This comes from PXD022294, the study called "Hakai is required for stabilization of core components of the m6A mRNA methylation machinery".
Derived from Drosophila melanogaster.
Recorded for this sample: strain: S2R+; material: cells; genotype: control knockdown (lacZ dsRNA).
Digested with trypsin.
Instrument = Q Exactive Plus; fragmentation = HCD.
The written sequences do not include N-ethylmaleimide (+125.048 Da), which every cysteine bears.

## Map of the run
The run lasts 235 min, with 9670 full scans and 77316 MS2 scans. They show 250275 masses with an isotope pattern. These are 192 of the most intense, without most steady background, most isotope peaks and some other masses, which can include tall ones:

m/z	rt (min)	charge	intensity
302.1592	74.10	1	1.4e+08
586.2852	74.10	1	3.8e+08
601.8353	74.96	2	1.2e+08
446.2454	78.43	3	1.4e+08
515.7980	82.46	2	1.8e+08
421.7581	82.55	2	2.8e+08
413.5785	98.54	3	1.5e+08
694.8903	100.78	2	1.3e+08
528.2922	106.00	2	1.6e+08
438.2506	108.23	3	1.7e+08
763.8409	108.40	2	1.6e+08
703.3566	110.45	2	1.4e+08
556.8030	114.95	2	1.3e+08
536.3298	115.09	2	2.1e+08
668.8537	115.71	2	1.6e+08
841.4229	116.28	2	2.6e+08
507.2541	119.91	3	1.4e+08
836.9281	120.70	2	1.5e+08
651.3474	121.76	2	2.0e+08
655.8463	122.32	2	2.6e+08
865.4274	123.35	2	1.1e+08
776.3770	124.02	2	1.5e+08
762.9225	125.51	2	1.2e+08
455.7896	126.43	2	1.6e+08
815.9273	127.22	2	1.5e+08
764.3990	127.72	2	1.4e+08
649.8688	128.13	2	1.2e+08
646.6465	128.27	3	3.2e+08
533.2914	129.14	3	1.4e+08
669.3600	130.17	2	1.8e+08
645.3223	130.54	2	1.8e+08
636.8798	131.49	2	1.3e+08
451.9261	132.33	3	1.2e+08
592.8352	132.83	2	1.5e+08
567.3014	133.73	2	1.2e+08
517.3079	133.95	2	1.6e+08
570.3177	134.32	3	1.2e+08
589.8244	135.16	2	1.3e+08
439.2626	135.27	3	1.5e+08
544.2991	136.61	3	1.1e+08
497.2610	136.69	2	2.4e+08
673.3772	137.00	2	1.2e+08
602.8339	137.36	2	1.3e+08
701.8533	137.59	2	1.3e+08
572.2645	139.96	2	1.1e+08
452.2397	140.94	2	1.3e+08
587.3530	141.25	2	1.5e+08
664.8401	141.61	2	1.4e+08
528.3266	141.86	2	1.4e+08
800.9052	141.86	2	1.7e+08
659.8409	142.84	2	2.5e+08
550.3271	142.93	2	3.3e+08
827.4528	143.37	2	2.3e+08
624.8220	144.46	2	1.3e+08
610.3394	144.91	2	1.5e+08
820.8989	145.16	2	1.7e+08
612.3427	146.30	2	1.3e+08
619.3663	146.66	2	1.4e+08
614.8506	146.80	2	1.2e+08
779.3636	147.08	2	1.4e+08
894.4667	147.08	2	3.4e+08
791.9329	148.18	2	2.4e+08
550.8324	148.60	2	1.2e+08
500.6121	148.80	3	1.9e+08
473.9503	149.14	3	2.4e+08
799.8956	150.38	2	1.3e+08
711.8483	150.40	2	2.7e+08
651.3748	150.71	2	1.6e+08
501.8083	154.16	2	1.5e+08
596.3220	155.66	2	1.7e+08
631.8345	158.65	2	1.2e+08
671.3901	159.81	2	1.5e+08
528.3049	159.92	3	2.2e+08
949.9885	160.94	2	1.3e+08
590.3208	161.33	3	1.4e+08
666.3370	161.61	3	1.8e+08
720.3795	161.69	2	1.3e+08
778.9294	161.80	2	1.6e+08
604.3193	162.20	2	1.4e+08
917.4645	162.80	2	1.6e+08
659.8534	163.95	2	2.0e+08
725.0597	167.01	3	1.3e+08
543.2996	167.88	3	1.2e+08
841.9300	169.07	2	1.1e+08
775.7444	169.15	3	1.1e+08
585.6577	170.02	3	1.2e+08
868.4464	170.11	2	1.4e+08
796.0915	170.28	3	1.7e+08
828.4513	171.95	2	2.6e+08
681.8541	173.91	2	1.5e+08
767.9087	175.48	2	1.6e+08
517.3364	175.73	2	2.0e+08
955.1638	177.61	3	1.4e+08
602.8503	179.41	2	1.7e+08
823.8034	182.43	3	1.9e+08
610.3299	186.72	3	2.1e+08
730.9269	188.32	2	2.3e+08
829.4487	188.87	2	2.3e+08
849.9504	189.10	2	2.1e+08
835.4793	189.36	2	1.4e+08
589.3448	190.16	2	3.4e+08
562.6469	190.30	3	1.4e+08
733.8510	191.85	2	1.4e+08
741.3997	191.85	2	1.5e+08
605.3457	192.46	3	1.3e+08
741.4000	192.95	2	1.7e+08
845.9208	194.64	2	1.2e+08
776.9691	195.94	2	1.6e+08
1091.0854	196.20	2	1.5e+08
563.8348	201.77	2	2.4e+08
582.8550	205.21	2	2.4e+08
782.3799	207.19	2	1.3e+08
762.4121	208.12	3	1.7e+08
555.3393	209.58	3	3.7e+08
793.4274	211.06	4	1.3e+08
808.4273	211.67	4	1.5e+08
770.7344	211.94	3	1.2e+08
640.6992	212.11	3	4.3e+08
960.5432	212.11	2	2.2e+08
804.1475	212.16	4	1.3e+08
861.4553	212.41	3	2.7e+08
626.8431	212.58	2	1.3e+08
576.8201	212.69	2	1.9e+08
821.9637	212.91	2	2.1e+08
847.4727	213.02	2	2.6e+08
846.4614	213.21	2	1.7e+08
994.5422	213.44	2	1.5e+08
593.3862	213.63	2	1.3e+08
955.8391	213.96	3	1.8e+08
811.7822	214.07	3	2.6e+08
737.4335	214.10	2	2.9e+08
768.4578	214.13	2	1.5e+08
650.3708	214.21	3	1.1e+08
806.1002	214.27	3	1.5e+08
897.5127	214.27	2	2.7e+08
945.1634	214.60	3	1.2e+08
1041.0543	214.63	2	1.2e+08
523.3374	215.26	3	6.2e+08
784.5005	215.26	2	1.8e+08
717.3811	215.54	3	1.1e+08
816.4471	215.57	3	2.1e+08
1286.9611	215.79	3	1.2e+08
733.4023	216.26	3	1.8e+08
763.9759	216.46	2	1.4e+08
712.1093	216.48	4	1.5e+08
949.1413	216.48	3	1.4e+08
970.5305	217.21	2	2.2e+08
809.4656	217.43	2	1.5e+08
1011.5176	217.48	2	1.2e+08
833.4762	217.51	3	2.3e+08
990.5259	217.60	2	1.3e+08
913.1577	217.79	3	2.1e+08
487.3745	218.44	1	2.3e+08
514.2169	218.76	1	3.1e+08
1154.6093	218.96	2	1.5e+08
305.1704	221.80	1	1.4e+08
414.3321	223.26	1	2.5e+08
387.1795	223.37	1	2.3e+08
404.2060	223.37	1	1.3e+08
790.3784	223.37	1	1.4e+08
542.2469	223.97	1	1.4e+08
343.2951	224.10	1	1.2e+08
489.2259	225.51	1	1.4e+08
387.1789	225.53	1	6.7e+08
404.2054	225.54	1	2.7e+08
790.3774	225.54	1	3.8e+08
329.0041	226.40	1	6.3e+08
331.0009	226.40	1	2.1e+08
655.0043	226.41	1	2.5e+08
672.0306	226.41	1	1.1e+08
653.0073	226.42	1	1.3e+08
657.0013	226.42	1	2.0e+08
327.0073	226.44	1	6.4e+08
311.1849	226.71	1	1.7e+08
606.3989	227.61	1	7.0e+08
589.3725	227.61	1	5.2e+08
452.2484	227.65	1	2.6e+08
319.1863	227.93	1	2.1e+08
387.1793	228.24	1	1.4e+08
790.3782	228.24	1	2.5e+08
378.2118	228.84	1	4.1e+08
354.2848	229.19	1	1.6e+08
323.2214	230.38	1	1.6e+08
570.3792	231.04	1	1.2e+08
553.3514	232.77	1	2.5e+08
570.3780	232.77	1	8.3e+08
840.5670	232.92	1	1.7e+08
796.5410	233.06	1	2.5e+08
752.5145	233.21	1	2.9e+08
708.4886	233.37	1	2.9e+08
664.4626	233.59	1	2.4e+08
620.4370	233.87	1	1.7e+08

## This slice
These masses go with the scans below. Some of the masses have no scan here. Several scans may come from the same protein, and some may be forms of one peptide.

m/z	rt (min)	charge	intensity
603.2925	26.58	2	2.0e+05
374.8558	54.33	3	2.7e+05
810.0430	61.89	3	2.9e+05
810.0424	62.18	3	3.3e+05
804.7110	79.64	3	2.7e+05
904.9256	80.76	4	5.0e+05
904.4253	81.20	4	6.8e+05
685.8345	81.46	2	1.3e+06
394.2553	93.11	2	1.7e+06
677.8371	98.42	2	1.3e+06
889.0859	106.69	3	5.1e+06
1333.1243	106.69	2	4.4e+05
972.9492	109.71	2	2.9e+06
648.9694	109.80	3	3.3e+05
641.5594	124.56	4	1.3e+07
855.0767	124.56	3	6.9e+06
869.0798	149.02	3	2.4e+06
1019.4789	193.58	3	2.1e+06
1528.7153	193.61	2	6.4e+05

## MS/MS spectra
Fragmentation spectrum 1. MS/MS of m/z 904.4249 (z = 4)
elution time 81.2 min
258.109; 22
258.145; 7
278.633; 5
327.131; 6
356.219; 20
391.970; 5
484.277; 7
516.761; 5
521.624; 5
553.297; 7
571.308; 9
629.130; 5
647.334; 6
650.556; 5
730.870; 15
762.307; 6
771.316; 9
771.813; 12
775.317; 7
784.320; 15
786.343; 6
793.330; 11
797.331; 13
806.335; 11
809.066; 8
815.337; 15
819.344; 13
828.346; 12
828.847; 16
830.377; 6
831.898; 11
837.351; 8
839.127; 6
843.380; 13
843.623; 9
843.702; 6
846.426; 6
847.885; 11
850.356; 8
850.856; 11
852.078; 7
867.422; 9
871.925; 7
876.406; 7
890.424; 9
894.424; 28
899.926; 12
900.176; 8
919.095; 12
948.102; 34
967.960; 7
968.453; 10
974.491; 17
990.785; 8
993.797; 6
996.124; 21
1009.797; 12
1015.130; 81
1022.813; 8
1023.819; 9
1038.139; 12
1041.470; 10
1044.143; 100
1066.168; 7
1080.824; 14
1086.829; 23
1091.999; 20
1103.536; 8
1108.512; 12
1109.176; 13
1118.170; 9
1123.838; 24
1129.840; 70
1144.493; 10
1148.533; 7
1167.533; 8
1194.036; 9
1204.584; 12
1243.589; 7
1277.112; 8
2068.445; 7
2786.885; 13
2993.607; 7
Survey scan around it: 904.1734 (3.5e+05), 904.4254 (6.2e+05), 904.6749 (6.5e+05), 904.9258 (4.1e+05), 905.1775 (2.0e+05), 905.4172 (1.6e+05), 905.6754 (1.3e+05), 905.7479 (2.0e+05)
Fragment annotation: 1044.143 is y32+++, 1015.130 is y31+++, 1129.840 is y34+++, 948.102 is y28+++, 1086.829 is y33+++, 258.109 is int. EQ, 996.124 is y30+++, 1091.999 is y22++, 356.219 is b3, 974.491 is y10, 730.870 is y15++, 919.095 is y27+++, 899.926 is prec-NH3++++, 1204.584 is y12, 831.898 is y17++, 1041.470 is y21++, 571.308 is b5, 867.422 is y18++, 1167.533 is y35+++, 1277.112 is y25++, 900.176 is prec-NH3++++ isotope, 1103.536 is y11, 1148.533 is y23++, 484.277 is b4, 258.145 is y2-H2O, 967.960 is y20++, 553.297 is b5-H2O, 846.426 is y8, 647.334 is y6
Proposed sequence: LIEQSGGSSSDEKITM[Oxidation]NSASDAGKTEAGAQGNSLEK at M+1
Posterior probability: 99%
From: Protein DOP1 homolog (CG15099, A1ZBE8)

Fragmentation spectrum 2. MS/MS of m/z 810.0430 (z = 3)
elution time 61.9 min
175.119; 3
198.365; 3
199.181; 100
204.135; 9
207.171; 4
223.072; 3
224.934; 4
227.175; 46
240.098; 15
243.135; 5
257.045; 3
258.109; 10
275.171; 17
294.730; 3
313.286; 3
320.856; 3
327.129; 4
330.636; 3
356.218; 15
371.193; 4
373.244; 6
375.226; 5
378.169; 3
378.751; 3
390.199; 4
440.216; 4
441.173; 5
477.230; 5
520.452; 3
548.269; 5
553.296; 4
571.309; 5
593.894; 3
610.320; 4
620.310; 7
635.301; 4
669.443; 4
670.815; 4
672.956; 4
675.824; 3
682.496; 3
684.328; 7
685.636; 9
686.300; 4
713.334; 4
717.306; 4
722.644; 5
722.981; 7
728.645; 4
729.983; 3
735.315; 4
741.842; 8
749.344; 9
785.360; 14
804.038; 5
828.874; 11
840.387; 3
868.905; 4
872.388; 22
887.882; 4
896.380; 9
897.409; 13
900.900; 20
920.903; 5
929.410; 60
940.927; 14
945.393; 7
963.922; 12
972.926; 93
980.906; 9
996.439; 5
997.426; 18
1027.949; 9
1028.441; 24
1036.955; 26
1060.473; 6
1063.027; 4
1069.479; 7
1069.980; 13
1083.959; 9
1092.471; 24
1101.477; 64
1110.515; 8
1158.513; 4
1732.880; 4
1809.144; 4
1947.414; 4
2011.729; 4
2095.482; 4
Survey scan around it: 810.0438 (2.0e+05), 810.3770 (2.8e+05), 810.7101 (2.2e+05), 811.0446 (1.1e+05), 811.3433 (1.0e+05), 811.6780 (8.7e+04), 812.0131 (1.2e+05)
Fragment annotation: 199.181 is a2, 972.926 is y20++, 1101.477 is y22++, 929.410 is y19++, 227.175 is b2, 1036.955 is y21++, 1028.441 is y21-NH3++, 1092.471 is y22-H2O++, 872.388 is y17++, 900.900 is y18++, 997.426 is y10, 275.171 is y3, 356.218 is b3, 240.098 is int. EQ-H2O, 785.360 is y15++, 940.927 is b18++, 1069.980 is y22-CH4SO++ isotope, 897.409 is b17++, 963.922 is y20-H2O++, 828.874 is y16++, 258.109 is int. EQ, 896.380 is y9, 749.344 is y8, 204.135 is y2, 1027.949 is y21-H2O++, 1110.515 is y11, 741.842 is y14++, 684.328 is y13++, 1069.479 is y22-CH4SO++, 804.038 is prec-H2O+++, 920.903 is y19-NH3++, 243.135 is int. IE, 477.230 is y5, 571.309 is b5, 548.269 is y6, 390.199 is y4, 371.193 is int. IEQ, 868.905 is y18-CH4SO++, 610.320 is b6-H2O, 553.296 is b5-H2O, 635.301 is y7, 840.387 is b16++
Proposed sequence: LIEQSGGSSSDEKITM[Oxidation]NSASDAGK
Posterior probability: 99%
From: Protein DOP1 homolog (CG15099, A1ZBE8)

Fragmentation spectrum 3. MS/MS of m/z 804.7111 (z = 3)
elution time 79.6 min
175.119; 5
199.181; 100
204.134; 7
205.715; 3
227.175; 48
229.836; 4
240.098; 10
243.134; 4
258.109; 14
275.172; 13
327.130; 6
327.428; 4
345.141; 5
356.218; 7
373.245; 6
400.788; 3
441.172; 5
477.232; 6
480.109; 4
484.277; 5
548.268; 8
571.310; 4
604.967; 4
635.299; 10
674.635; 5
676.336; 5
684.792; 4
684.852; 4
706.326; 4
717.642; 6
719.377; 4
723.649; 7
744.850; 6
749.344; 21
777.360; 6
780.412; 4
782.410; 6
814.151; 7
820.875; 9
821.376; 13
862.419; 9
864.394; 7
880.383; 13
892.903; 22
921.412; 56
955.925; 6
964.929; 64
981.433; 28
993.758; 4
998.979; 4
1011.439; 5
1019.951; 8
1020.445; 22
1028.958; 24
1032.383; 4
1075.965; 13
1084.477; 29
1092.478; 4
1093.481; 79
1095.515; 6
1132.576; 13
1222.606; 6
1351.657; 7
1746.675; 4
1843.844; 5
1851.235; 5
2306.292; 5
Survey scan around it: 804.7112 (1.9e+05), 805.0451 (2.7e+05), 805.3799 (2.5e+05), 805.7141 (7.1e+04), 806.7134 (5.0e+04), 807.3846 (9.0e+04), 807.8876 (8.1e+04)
Against scan 2, the neutral mass is about 16.00 Da lighter. The peaks in common include that scan's b3, b5, y2, y3, y5, y6, y7 and y8. Moved by the same mass, divided by the ion's charge: scan 2's y9 to 880.383, y10 to 981.433, y13++ to 676.336, y15++ to 777.360, y16++ to 820.875.
Fragment annotation: 199.181 is a2, 1093.481 is y22++, 964.929 is y20++, 921.412 is y19++, 227.175 is b2, 1084.477 is y22-H2O++, 981.433 is y10, 1028.958 is y21++, 1020.445 is y21-NH3++, 892.903 is y18++, 749.344 is y8, 258.109 is int. EQ, 821.376 is y16++ isotope, 880.383 is y9, 275.172 is y3, 240.098 is int. EQ-H2O, 635.299 is y7, 820.875 is y16++, 1019.951 is y21-H2O++, 548.268 is y6, 356.218 is b3, 1351.657 is y13, 204.134 is y2, 864.394 is y17++, 955.925 is y20-H2O++, 327.130 is int. EQS-H2O, 1222.606 is y12, 477.232 is y5, 777.360 is y15++, 345.141 is int. EQS, 676.336 is y13++, 484.277 is b4, 571.310 is b5, 243.134 is int. IE
Proposed sequence: LIEQSGGSSSDEKITMNSASDAGK
Posterior probability: 99%
From: Protein DOP1 homolog (CG15099, A1ZBE8)

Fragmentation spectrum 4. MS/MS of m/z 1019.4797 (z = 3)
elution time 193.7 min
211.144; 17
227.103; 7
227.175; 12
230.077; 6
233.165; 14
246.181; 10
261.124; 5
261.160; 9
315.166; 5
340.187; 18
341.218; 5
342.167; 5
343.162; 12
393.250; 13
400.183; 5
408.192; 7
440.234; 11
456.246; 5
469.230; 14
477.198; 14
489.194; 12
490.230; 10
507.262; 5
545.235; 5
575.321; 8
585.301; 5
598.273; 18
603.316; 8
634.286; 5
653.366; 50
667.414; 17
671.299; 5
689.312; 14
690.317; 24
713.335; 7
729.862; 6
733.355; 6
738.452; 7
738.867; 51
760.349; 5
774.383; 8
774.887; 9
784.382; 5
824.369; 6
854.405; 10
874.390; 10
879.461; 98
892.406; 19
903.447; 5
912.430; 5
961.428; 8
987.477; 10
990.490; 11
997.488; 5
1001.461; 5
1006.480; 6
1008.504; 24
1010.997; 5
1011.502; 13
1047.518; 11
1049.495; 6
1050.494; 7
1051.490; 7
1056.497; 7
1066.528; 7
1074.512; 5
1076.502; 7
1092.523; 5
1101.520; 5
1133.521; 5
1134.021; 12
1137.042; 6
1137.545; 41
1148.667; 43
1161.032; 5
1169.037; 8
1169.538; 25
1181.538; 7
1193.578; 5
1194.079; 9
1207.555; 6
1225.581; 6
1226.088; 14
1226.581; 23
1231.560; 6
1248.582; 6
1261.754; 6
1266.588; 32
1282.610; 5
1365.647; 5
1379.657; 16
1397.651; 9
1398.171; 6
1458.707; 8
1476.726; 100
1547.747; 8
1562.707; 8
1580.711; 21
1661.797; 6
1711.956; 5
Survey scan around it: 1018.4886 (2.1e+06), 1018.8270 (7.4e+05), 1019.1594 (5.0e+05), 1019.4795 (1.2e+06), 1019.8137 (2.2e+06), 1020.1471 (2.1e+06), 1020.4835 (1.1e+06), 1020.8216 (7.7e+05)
Fragment annotation: 1476.726 is y12, 879.461 is y7, 738.867 is y12++, 653.366 is y5, 1137.545 is y9, 1266.588 is y10, 1008.504 is y8, 1580.711 is b15, 892.406 is b8, 340.187 is int. PLE, 598.273 is int. PLEEE, 211.144 is int. PL, 469.230 is int. PLEE, 477.198 is int. PTYD, 393.250 is y3, 440.234 is y7++, 990.490 is y8-H2O, 246.181 is y2, 874.390 is b8-H2O, 774.887 is y13++ isotope, 1562.707 is b15-H2O, 774.383 is y13++, 961.428 is b9-H2O, 1458.707 is y12-H2O, 227.103 is int. EP, 408.192 is int. PYF, 733.355 is int. PEPYFV, 1207.555 is b11, 729.862 is y12-H2O++, 1248.582 is y10-H2O, 1661.797 is y14, 545.235 is b5-H2O, 400.183 is b4, 1092.523 is b10, 1074.512 is b10-H2O, 507.262 is int. PYFV, 261.124 is int. PY, 634.286 is int. PEPYF
Proposed sequence: NSPTYDTLSLDTSNAPLEEEPEPYFVK
Posterior probability: 99%
From: Protein DOP1 homolog (CG15099, A1ZBE8)

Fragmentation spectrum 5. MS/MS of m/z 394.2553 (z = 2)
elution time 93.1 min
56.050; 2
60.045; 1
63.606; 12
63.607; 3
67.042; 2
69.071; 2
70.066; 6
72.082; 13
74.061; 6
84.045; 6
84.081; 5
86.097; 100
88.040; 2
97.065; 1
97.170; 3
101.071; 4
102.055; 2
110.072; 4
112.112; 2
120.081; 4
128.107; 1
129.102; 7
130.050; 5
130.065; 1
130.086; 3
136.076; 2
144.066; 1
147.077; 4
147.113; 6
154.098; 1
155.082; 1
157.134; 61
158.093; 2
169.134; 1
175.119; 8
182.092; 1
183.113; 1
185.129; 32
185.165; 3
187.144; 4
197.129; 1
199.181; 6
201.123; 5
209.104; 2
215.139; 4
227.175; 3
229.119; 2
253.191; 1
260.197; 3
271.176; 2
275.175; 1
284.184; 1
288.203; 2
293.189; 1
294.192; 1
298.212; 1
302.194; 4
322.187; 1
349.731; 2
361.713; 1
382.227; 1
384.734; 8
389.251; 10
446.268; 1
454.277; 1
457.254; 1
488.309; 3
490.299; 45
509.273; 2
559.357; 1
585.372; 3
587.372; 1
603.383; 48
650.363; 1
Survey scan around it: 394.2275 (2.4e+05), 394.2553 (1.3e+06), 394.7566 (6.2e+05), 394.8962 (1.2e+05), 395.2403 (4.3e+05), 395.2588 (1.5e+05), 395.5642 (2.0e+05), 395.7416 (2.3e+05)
Fragment annotation: 86.097 is imm. L/I, 157.134 is a2, 603.383 is y5, 490.299 is y4, 185.129 is b2, 389.251 is y3, 175.119 is y1, 74.061 is imm. T, 199.181 is int. LI-CO, 187.144 is int. IT-CO, 302.194 is y5++, 215.139 is int. IT, 585.372 is y5-H2O, 227.175 is int. LI, 288.203 is y2, 349.731 is y6-H2O++, 271.176 is y2-NH3, 158.093 is y1-NH3, 197.129 is int. IT-H2O, 298.212 is b3, 293.189 is y5-H2O++
Proposed sequence: ALITTLR
Posterior probability: 65%
From: Protein DOP1 homolog (CG15099, A1ZBE8), if the peptide is right

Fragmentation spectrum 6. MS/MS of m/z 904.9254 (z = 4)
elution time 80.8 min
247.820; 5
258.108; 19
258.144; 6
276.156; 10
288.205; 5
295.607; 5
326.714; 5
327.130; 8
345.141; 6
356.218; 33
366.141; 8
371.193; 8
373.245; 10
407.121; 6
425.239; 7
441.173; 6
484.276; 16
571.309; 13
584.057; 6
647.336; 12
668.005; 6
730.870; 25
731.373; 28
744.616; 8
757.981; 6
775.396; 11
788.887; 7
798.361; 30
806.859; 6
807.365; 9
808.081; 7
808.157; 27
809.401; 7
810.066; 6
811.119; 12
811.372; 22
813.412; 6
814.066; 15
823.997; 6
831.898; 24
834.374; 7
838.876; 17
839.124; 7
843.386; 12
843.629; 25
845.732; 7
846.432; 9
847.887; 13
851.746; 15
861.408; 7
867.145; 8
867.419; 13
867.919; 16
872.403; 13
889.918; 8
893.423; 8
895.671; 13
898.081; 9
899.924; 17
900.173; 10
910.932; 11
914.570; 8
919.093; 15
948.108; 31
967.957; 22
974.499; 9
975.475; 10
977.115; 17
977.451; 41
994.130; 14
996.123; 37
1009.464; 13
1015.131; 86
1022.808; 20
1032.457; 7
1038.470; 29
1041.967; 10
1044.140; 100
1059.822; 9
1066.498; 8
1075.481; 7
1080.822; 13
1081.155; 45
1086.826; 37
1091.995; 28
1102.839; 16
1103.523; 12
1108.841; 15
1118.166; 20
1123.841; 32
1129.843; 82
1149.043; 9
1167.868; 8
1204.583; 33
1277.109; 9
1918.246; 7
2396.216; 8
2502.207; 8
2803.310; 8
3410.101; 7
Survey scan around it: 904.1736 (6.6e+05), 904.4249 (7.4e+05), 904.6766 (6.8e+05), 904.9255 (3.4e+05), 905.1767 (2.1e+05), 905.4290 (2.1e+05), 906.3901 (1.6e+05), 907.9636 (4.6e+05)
Fragment annotation: 1044.140 is y32+++, 1015.131 is y31+++, 1129.843 is y34+++, 977.451 is y29+++ isotope, 996.123 is y30+++, 1086.826 is y33+++, 356.218 is b3, 1204.583 is y12, 948.108 is y28+++, 1091.995 is y22++, 731.373 is y15++ isotope, 730.870 is y15++, 831.898 is y17++, 967.957 is y20++, 258.108 is int. EQ, 899.924 is prec-NH3++++, 977.115 is y29+++, 867.919 is y18++ isotope, 484.276 is b4, 919.093 is y27+++, 851.746 is y25+++, 571.309 is b5, 867.419 is y18++, 647.336 is y6, 775.396 is y7, 910.932 is y19++, 900.173 is prec-NH3++++ isotope, 276.156 is y2, 1277.109 is y25++, 974.499 is y10, 846.432 is y8, 327.130 is int. EQS-H2O, 371.193 is int. IEQ, 345.141 is int. EQS, 258.144 is y2-H2O
Proposed sequence: LIEQSGGSSSDEKITM[Oxidation]NSASDAGKTEAGAQGNSLEK at M+3
Posterior probability: 98%
From: Protein DOP1 homolog (CG15099, A1ZBE8)

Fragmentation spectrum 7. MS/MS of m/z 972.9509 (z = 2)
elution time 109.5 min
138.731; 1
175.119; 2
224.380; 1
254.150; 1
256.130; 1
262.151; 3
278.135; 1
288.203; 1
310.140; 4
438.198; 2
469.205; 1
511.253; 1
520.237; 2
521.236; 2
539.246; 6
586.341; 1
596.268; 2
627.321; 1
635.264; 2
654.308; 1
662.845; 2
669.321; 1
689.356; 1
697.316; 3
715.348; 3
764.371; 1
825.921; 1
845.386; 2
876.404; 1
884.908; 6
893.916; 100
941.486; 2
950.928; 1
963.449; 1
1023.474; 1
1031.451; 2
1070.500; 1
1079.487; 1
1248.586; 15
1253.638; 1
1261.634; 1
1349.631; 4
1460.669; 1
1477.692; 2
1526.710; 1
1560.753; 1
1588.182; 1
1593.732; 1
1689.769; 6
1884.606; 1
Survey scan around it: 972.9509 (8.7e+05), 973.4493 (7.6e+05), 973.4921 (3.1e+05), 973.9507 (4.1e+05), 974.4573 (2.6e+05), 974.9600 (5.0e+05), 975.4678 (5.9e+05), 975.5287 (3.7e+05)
Fragment annotation: 893.916 is y15++, 1248.586 is y10, 884.908 is y15-H2O++, 1689.769 is y14, 539.246 is int. PPDQT, 310.140 is int. PPD, 1349.631 is y11, 697.316 is b7, 262.151 is y2, 845.386 is y14++, 635.264 is y5, 438.198 is int. PPDQ, 175.119 is y1, 520.237 is y4, 1477.692 is y12, 596.268 is b6, 256.130 is b3, 1023.474 is y8, 876.404 is y7, 1460.669 is y12-NH3, 669.321 is a7
Proposed sequence: SAPPDQTPQFQLDEESR
Posterior probability: 99%
From: Protein DOP1 homolog (CG15099, A1ZBE8)

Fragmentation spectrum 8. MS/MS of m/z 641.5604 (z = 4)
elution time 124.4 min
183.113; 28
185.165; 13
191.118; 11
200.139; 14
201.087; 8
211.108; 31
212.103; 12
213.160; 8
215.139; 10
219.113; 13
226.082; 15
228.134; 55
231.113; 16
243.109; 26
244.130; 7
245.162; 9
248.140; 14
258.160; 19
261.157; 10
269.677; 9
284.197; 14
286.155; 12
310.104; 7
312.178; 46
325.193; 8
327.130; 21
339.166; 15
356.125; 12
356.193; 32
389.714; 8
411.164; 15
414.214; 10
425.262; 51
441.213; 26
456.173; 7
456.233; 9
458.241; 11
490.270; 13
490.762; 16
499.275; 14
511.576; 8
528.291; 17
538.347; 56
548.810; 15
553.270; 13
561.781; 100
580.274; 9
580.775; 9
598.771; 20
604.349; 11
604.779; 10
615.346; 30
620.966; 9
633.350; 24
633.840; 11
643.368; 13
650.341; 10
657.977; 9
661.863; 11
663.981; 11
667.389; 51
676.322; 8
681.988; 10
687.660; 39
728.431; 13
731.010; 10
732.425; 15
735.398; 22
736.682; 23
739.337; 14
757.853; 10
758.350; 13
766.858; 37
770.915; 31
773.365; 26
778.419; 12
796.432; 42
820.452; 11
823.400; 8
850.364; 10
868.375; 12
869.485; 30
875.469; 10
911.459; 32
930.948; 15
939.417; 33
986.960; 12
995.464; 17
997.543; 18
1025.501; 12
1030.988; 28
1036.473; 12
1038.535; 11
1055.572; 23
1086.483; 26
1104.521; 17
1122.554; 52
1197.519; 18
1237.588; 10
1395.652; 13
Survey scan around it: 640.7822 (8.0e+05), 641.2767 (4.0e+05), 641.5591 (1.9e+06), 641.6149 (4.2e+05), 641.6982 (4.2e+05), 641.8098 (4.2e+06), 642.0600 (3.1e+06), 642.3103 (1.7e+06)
Fragment annotation: 561.781 is y9++, 538.347 is y4, 228.134 is b2, 1122.554 is y9, 425.262 is y3, 667.389 is y5, 312.178 is y2, 796.432 is y6, 687.660 is y18+++, 766.858 is y13++, 911.459 is y7, 356.193 is b3, 211.108 is b2-NH3, 1030.988 is y18++, 243.109 is int. NQ, 736.682 is y19+++, 327.130 is int. DPN, 1104.521 is y19++, 995.464 is y17++, 411.164 is int. HSAD, 930.948 is y16++, 339.166 is b3-NH3, 200.139 is a2, 219.113 is int. FA, 1395.652 is y12, 553.270 is y9-NH3++, 758.350 is y13-NH3++, 1025.501 is y8, 778.419 is y6-H2O, 212.103 is int. PN, 986.960 is y17-NH3++, 191.118 is int. FA-CO, 663.981 is y17+++, 1237.588 is y10, 757.853 is y13-H2O++, 215.139 is int. TL, 620.966 is y16+++, 269.677 is y4++, 456.233 is y7++, 201.087 is int. AE, 325.193 is y5-H2O++, 389.714 is y6-H2O++, 511.576 is y13+++, 823.400 is y14++, 456.173 is int. PNDE
Proposed sequence: LNQFAENTLHSADPNDEELIHR
Posterior probability: 99%
From: Protein DOP1 homolog (CG15099, A1ZBE8)

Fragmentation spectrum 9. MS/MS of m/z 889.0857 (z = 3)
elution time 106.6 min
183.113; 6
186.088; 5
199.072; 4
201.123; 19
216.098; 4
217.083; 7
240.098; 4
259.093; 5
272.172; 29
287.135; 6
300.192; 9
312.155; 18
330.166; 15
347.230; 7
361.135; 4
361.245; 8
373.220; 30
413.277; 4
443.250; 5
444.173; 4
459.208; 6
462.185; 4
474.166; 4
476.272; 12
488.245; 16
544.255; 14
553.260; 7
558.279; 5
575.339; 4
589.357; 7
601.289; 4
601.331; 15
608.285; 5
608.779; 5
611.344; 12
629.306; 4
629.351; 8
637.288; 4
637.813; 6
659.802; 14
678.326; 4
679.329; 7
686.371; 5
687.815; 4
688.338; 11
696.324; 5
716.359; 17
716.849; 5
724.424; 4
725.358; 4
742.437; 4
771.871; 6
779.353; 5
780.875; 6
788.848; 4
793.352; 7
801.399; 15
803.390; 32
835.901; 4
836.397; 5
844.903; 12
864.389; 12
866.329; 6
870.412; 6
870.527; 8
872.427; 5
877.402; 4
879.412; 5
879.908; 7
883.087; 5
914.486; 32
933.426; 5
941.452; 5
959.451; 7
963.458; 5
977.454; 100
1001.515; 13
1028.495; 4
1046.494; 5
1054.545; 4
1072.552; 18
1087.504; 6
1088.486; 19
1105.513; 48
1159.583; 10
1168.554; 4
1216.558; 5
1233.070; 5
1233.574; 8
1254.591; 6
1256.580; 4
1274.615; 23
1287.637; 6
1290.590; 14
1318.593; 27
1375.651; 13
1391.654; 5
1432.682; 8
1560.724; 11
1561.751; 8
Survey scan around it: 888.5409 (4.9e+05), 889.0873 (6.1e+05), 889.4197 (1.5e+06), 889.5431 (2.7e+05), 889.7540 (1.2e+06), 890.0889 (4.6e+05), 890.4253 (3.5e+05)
Fragment annotation: 977.454 is y9, 1105.513 is y10, 914.486 is b8, 803.390 is y7, 373.220 is y3, 272.172 is y2, 1274.615 is b12, 1088.486 is y10-NH3, 201.123 is b2, 1072.552 is b10, 312.155 is b3-H2O, 716.359 is y6, 488.245 is y4, 330.166 is b3, 801.399 is b7, 601.331 is y5, 544.255 is y10-H2O++, 1290.590 is y12, 1375.651 is b13, 1001.515 is b9, 844.903 is b16++, 1560.724 is b15, 688.338 is b13++, 1159.583 is b11, 1432.682 is b14, 1233.574 is y11, 679.329 is b13-H2O++, 879.908 is b17-NH3++, 959.451 is y9-H2O, 217.083 is int. SE, 553.260 is y10++, 287.135 is int. TGQ, 1087.504 is y10-H2O, 780.875 is b15++, 183.113 is b2-H2O, 771.871 is b15-H2O++, 637.813 is b12++, 879.412 is b17-H2O++, 608.779 is y11-NH3++, 883.087 is prec-H2O+++, 558.279 is b5, 186.088 is int. GQ, 443.250 is b4, 696.324 is y13++, 686.371 is b6, 836.397 is b16-NH3++, 716.849 is b14++, 1233.070 is y23++, 1391.654 is y13, 608.285 is y11-H2O++, 1168.554 is y22++, 361.135 is int. SASD, 199.072 is int. SE-H2O, 835.901 is b16-H2O++, 788.848 is y15-NH3++, 687.815 is y13-NH3++, 1054.545 is b10-H2O, 216.098 is int. QS, 637.288 is y12-NH3++
Proposed sequence: LSELDKDISASDTGQQSSSDLDTPR
Posterior probability: 99%
From: Protein DOP1 homolog (CG15099, A1ZBE8)

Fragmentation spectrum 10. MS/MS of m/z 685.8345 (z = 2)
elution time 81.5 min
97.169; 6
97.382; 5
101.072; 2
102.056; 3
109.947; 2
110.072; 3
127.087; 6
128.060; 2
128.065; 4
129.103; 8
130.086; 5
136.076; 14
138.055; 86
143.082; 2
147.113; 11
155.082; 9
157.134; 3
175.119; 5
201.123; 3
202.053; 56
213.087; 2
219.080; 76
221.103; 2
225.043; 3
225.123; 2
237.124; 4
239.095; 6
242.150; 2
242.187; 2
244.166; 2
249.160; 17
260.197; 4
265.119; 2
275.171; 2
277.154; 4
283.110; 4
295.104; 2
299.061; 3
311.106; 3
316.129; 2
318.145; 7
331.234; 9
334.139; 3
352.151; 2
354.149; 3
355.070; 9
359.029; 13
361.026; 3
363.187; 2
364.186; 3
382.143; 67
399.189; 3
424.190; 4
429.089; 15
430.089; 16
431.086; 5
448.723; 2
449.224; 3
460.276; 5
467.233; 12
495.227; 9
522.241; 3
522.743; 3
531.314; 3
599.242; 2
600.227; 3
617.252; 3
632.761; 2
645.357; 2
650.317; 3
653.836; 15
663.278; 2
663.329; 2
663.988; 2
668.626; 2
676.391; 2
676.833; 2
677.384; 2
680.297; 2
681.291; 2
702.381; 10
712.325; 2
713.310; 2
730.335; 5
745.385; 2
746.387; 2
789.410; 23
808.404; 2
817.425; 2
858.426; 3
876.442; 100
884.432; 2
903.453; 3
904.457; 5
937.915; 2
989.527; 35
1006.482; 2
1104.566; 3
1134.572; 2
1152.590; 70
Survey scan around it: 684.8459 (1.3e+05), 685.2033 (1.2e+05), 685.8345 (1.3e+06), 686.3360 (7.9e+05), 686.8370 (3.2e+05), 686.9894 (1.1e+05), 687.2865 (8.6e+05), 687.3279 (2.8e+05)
Fragment annotation: 876.442 is y9, 219.080 is b2, 1152.590 is y11, 382.143 is b3, 989.527 is y10, 789.410 is y8, 249.160 is int. YI-CO, 653.836 is prec-CH4SO++, 136.076 is imm. Y, 467.233 is a4, 147.113 is y1, 702.381 is y7, 155.082 is b2-CH4SO, 331.234 is y3, 495.227 is b4, 129.103 is y1-H2O, 318.145 is b3-CH4SO, 130.086 is y1-NH3, 460.276 is y4, 260.197 is y2, 424.190 is int. M[Oxidation]YI, 283.110 is int. M[Oxidation]Y-CO, 277.154 is int. YI, 858.426 is y9-H2O, 311.106 is int. M[Oxidation]Y, 364.186 is int. YIS, 201.123 is int. IS, 650.317 is y12++, 531.314 is y5, 354.149 is a3, 102.056 is imm. E, 1134.572 is y11-H2O, 645.357 is y6, 242.187 is y2-H2O, 676.833 is prec-H2O++
Proposed sequence: AM[Oxidation]YISSGNAEALK
Posterior probability: 99%
From: Protein DOP1 homolog (CG15099, A1ZBE8)

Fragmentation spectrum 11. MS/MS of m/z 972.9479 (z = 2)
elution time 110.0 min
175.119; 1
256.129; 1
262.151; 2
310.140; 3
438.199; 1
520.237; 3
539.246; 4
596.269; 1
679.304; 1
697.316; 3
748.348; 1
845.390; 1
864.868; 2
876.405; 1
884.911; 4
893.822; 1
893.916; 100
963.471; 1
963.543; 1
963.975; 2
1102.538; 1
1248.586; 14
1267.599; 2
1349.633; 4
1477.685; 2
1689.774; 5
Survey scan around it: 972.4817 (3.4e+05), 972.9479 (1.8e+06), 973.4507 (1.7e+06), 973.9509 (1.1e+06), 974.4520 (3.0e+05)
The same precursor as scan 7 and at about the same time. Shared peaks include that scan's y4, y7, y10, y11, y12, y14, y14++ and y15++.
Fragment annotation: 893.916 is y15++, 1248.586 is y10, 1689.774 is y14, 884.911 is y15-H2O++, 1349.633 is y11, 539.246 is int. PPDQT, 697.316 is b7, 310.140 is int. PPD, 520.237 is y4, 262.151 is y2, 1477.685 is y12, 438.199 is int. PPDQ, 175.119 is y1, 845.390 is y14++, 876.405 is y7, 679.304 is b7-H2O, 748.348 is y6, 256.129 is b3, 596.269 is b6
Proposed sequence: SAPPDQTPQFQLDEESR
Posterior probability: 99%
From: Protein DOP1 homolog (CG15099, A1ZBE8)

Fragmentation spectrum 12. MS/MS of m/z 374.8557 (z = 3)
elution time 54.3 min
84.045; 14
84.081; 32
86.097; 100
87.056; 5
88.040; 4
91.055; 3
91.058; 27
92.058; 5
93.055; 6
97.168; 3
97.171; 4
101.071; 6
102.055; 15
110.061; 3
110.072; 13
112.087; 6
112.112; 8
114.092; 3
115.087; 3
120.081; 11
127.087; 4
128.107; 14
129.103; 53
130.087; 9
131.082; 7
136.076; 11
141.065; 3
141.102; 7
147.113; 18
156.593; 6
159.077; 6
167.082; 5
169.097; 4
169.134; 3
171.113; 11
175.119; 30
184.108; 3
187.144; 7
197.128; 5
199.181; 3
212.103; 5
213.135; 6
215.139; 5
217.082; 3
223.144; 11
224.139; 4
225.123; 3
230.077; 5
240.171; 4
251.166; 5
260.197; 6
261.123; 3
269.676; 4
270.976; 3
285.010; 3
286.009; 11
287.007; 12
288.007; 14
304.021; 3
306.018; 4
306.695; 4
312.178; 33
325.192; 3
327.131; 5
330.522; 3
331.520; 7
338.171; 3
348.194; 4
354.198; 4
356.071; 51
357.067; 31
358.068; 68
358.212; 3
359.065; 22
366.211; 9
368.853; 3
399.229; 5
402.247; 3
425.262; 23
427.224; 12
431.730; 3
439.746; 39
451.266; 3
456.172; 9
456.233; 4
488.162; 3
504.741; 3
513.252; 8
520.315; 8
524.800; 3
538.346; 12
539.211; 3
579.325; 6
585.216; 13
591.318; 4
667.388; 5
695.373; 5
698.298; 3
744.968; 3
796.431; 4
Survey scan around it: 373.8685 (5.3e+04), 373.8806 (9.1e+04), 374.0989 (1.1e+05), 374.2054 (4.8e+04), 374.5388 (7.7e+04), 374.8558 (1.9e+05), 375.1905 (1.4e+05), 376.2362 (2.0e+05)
Compared with scan 8, this peptide measures about 1440.67 Da lighter. Recurring here: that scan's y2, y3, y4, y4++, y5, y6 and y7++.
Fragment annotation: 86.097 is imm. L/I, 312.178 is y2, 175.119 is y1, 425.262 is y3, 102.055 is imm. E, 84.045 is imm. E-H2O, 585.216 is b5, 110.072 is imm. H, 538.346 is y4, 456.172 is b4, 513.252 is y8++, 112.087 is imm. R-NH3, 213.135 is y3++, 156.593 is y2++, 327.131 is b3, 87.056 is imm. N, 212.103 is b2, 667.388 is y5, 88.040 is imm. D, 269.676 is y4++, 456.233 is y7++, 796.431 is y6, 698.298 is b6, 504.741 is y8-NH3++, 488.162 is int. NDEE, 325.192 is y5-H2O++, 184.108 is a2, 368.853 is prec-H2O+++
Proposed sequence: PNDEELIHR
Posterior probability: 99%
From: Protein DOP1 homolog (CG15099, A1ZBE8)

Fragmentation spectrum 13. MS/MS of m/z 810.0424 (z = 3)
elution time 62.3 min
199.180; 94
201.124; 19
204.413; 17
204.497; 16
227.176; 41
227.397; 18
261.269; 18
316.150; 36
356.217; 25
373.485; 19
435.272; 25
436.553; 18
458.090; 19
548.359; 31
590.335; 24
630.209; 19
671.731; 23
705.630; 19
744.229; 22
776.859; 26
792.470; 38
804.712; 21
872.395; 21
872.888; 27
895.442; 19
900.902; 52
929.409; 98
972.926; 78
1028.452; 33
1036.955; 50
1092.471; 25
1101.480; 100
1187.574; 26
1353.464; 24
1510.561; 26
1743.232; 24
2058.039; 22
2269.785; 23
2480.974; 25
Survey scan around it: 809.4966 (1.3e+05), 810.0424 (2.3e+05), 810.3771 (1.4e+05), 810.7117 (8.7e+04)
Same precursor as scan 2 and at about the same time. Recurring here: scan 2's b2, b3, y17++, y18++, y19++, y20++, y21++ and y22++.
Fragment annotation: 1101.480 is y22++, 929.409 is y19++, 199.180 is a2, 972.926 is y20++, 900.902 is y18++, 1036.955 is y21++, 227.176 is b2, 1028.452 is y21-NH3++, 1092.471 is y22-H2O++, 356.217 is b3, 872.395 is y17++
Proposed sequence: LIEQSGGSSSDEKITM[Oxidation]NSASDAGK
Posterior probability: 90%
From: Protein DOP1 homolog (CG15099, A1ZBE8)

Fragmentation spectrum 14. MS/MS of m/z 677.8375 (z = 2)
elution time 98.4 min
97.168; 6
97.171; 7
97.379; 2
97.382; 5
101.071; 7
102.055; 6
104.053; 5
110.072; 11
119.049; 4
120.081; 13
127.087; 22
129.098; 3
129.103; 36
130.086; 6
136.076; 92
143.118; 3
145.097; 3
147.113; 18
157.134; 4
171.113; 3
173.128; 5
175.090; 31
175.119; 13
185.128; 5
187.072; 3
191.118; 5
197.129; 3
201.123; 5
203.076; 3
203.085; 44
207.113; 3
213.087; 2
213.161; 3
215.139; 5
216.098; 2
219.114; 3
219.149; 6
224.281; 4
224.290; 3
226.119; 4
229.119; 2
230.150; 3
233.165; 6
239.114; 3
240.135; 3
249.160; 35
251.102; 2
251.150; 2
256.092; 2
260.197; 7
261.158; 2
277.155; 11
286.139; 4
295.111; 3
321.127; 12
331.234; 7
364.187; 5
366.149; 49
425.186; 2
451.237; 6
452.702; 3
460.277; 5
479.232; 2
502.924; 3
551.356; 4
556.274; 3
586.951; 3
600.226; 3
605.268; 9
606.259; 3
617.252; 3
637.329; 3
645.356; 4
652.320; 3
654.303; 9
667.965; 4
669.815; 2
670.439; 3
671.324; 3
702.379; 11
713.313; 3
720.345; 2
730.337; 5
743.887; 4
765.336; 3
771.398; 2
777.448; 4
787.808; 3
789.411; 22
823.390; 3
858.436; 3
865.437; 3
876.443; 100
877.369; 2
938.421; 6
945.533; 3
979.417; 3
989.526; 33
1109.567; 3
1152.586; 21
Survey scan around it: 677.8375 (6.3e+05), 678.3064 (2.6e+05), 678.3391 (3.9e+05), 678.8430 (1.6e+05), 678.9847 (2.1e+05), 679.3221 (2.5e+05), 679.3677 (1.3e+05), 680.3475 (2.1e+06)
Against scan 10, the neutral mass is about 15.99 Da lighter. Recurring here: scan 10's y3, y4, y6, y7, y8, y9, y10 and y11. Moved by the same mass: scan 10's b2 to 203.085, b3 to 366.149, b4 to 479.232.
Fragment annotation: 876.443 is y9, 136.076 is imm. Y, 366.149 is b3, 203.085 is b2, 129.103 is y1-H2O, 249.160 is int. YI-CO, 989.526 is y10, 175.090 is a2, 789.411 is y8, 1152.586 is y11, 147.113 is y1, 702.379 is y7, 277.155 is int. YI, 331.234 is y3, 260.197 is y2, 451.237 is a4, 102.055 is imm. E, 130.086 is y1-NH3, 185.128 is int. AL, 173.128 is int. IS-CO, 460.277 is y4, 201.123 is int. IS, 104.053 is imm. M, 364.187 is int. YIS, 157.134 is int. AL-CO, 645.356 is y6, 295.111 is int. MY, 858.436 is y9-H2O, 479.232 is b4, 771.398 is y8-H2O
Proposed sequence: AMYISSGNAEALK
Posterior probability: 99%
From: Protein DOP1 homolog (CG15099, A1ZBE8)

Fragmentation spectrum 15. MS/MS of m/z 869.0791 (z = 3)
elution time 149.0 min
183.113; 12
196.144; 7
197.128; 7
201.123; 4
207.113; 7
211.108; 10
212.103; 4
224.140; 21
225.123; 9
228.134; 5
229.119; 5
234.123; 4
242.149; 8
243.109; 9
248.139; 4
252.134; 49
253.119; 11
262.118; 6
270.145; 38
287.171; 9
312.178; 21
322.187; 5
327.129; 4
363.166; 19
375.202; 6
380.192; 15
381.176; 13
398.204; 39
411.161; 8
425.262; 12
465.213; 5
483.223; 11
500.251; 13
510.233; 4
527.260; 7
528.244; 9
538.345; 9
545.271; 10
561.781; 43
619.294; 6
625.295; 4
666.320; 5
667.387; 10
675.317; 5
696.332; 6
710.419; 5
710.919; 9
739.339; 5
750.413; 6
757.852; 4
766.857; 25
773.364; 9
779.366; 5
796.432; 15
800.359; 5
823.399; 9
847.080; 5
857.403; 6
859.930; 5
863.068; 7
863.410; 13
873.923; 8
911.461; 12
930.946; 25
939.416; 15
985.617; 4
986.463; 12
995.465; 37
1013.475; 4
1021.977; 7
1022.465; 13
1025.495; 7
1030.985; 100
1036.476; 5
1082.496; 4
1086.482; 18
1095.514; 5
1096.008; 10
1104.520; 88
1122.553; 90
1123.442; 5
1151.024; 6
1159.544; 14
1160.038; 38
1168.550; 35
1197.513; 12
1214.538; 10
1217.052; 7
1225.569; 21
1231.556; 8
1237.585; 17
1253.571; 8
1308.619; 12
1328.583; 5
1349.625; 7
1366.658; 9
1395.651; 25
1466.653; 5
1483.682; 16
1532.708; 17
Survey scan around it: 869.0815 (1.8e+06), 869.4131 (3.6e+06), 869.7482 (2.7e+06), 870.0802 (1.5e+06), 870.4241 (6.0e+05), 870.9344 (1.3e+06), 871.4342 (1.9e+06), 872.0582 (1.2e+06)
Fragment annotation: none
Proposed sequence: no reliable match

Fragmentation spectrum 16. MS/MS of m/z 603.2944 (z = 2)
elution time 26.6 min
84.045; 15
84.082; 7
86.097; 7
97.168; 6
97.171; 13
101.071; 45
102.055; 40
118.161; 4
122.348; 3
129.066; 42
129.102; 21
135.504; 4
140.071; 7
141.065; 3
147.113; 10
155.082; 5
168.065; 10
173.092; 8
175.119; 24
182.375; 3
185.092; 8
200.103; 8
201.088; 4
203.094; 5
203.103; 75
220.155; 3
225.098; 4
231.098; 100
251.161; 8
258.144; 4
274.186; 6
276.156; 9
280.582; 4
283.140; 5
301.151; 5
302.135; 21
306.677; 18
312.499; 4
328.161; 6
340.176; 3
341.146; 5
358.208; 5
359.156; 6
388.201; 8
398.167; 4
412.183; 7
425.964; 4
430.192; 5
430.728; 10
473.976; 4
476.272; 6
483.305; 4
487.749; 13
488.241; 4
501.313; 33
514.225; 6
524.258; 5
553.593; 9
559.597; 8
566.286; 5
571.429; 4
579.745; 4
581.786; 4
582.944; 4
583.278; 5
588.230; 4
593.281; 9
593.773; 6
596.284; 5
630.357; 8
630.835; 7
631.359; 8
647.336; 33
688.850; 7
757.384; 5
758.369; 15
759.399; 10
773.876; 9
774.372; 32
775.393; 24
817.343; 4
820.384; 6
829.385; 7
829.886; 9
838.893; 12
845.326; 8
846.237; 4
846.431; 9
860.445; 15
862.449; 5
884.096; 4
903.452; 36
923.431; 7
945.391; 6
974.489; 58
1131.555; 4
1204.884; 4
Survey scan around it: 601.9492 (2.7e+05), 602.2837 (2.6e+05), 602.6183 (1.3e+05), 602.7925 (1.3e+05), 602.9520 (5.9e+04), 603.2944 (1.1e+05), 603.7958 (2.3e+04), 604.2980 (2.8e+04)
Fragment annotation: 231.098 is b2, 203.103 is a2, 974.489 is y10, 101.071 is imm. Q, 129.066 is int. AG, 102.055 is imm. E, 903.452 is y9, 647.336 is y6, 775.393 is y7, 302.135 is b3, 129.102 is y1-H2O, 758.369 is y7-NH3, 84.045 is imm. E-H2O, 487.749 is y10++, 147.113 is y1, 846.431 is y8, 276.156 is y2, 388.201 is y7++, 200.103 is int. AQ, 173.092 is int. EA-CO, 84.082 is imm. K-NH3, 412.183 is b5-H2O, 86.097 is imm. L/I, 328.161 is int. AGAQ, 476.272 is y4, 359.156 is b4, 430.192 is b5, 757.384 is y7-H2O, 341.146 is b4-H2O, 258.144 is y2-H2O, 201.088 is int. EA
Proposed sequence: TEAGAQGNSLEK at M+1
Posterior probability: 99%
From: Protein DOP1 homolog (CG15099, A1ZBE8)

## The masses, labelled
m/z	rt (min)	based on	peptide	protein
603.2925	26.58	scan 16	TEAGAQGNSLEK at M+1	CG15099
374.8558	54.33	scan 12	PNDEELIHR	CG15099
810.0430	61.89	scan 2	LIEQSGGSSSDEKITM[Oxidation]NSASDAGK	CG15099
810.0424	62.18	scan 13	LIEQSGGSSSDEKITM[Oxidation]NSASDAGK	CG15099
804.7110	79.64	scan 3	LIEQSGGSSSDEKITMNSASDAGK	CG15099
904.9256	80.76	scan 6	LIEQSGGSSSDEKITM[Oxidation]NSASDAGKTEAGAQGNSLEK at M+3	CG15099
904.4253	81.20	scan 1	LIEQSGGSSSDEKITM[Oxidation]NSASDAGKTEAGAQGNSLEK at M+1	CG15099
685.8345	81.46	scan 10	AM[Oxidation]YISSGNAEALK	CG15099
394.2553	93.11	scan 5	ALITTLR (uncertain)	CG15099, if the peptide is right
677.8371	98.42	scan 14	AMYISSGNAEALK	CG15099
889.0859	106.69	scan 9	LSELDKDISASDTGQQSSSDLDTPR	CG15099
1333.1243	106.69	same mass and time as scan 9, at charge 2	LSELDKDISASDTGQQSSSDLDTPR	CG15099
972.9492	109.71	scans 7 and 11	SAPPDQTPQFQLDEESR	CG15099
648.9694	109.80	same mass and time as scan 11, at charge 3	SAPPDQTPQFQLDEESR	CG15099
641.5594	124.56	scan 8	LNQFAENTLHSADPNDEELIHR	CG15099
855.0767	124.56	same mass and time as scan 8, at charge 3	LNQFAENTLHSADPNDEELIHR	CG15099
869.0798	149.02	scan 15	no label	-
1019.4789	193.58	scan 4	NSPTYDTLSLDTSNAPLEEEPEPYFVK	CG15099
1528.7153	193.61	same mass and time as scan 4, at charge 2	NSPTYDTLSLDTSNAPLEEEPEPYFVK	CG15099

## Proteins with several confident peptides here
- Scans 1, 2, 3, 4, 6, 7, 8, 9, 10, 11, 12, 13, 14 and 16: 9 peptides of Protein DOP1 homolog (CG15099, A1ZBE8). These scans cover residues 304-330, 385-397, 530-565, 572-593, 616-640 and 687-703 of its 2599 residues. Scan 5 may belong here too.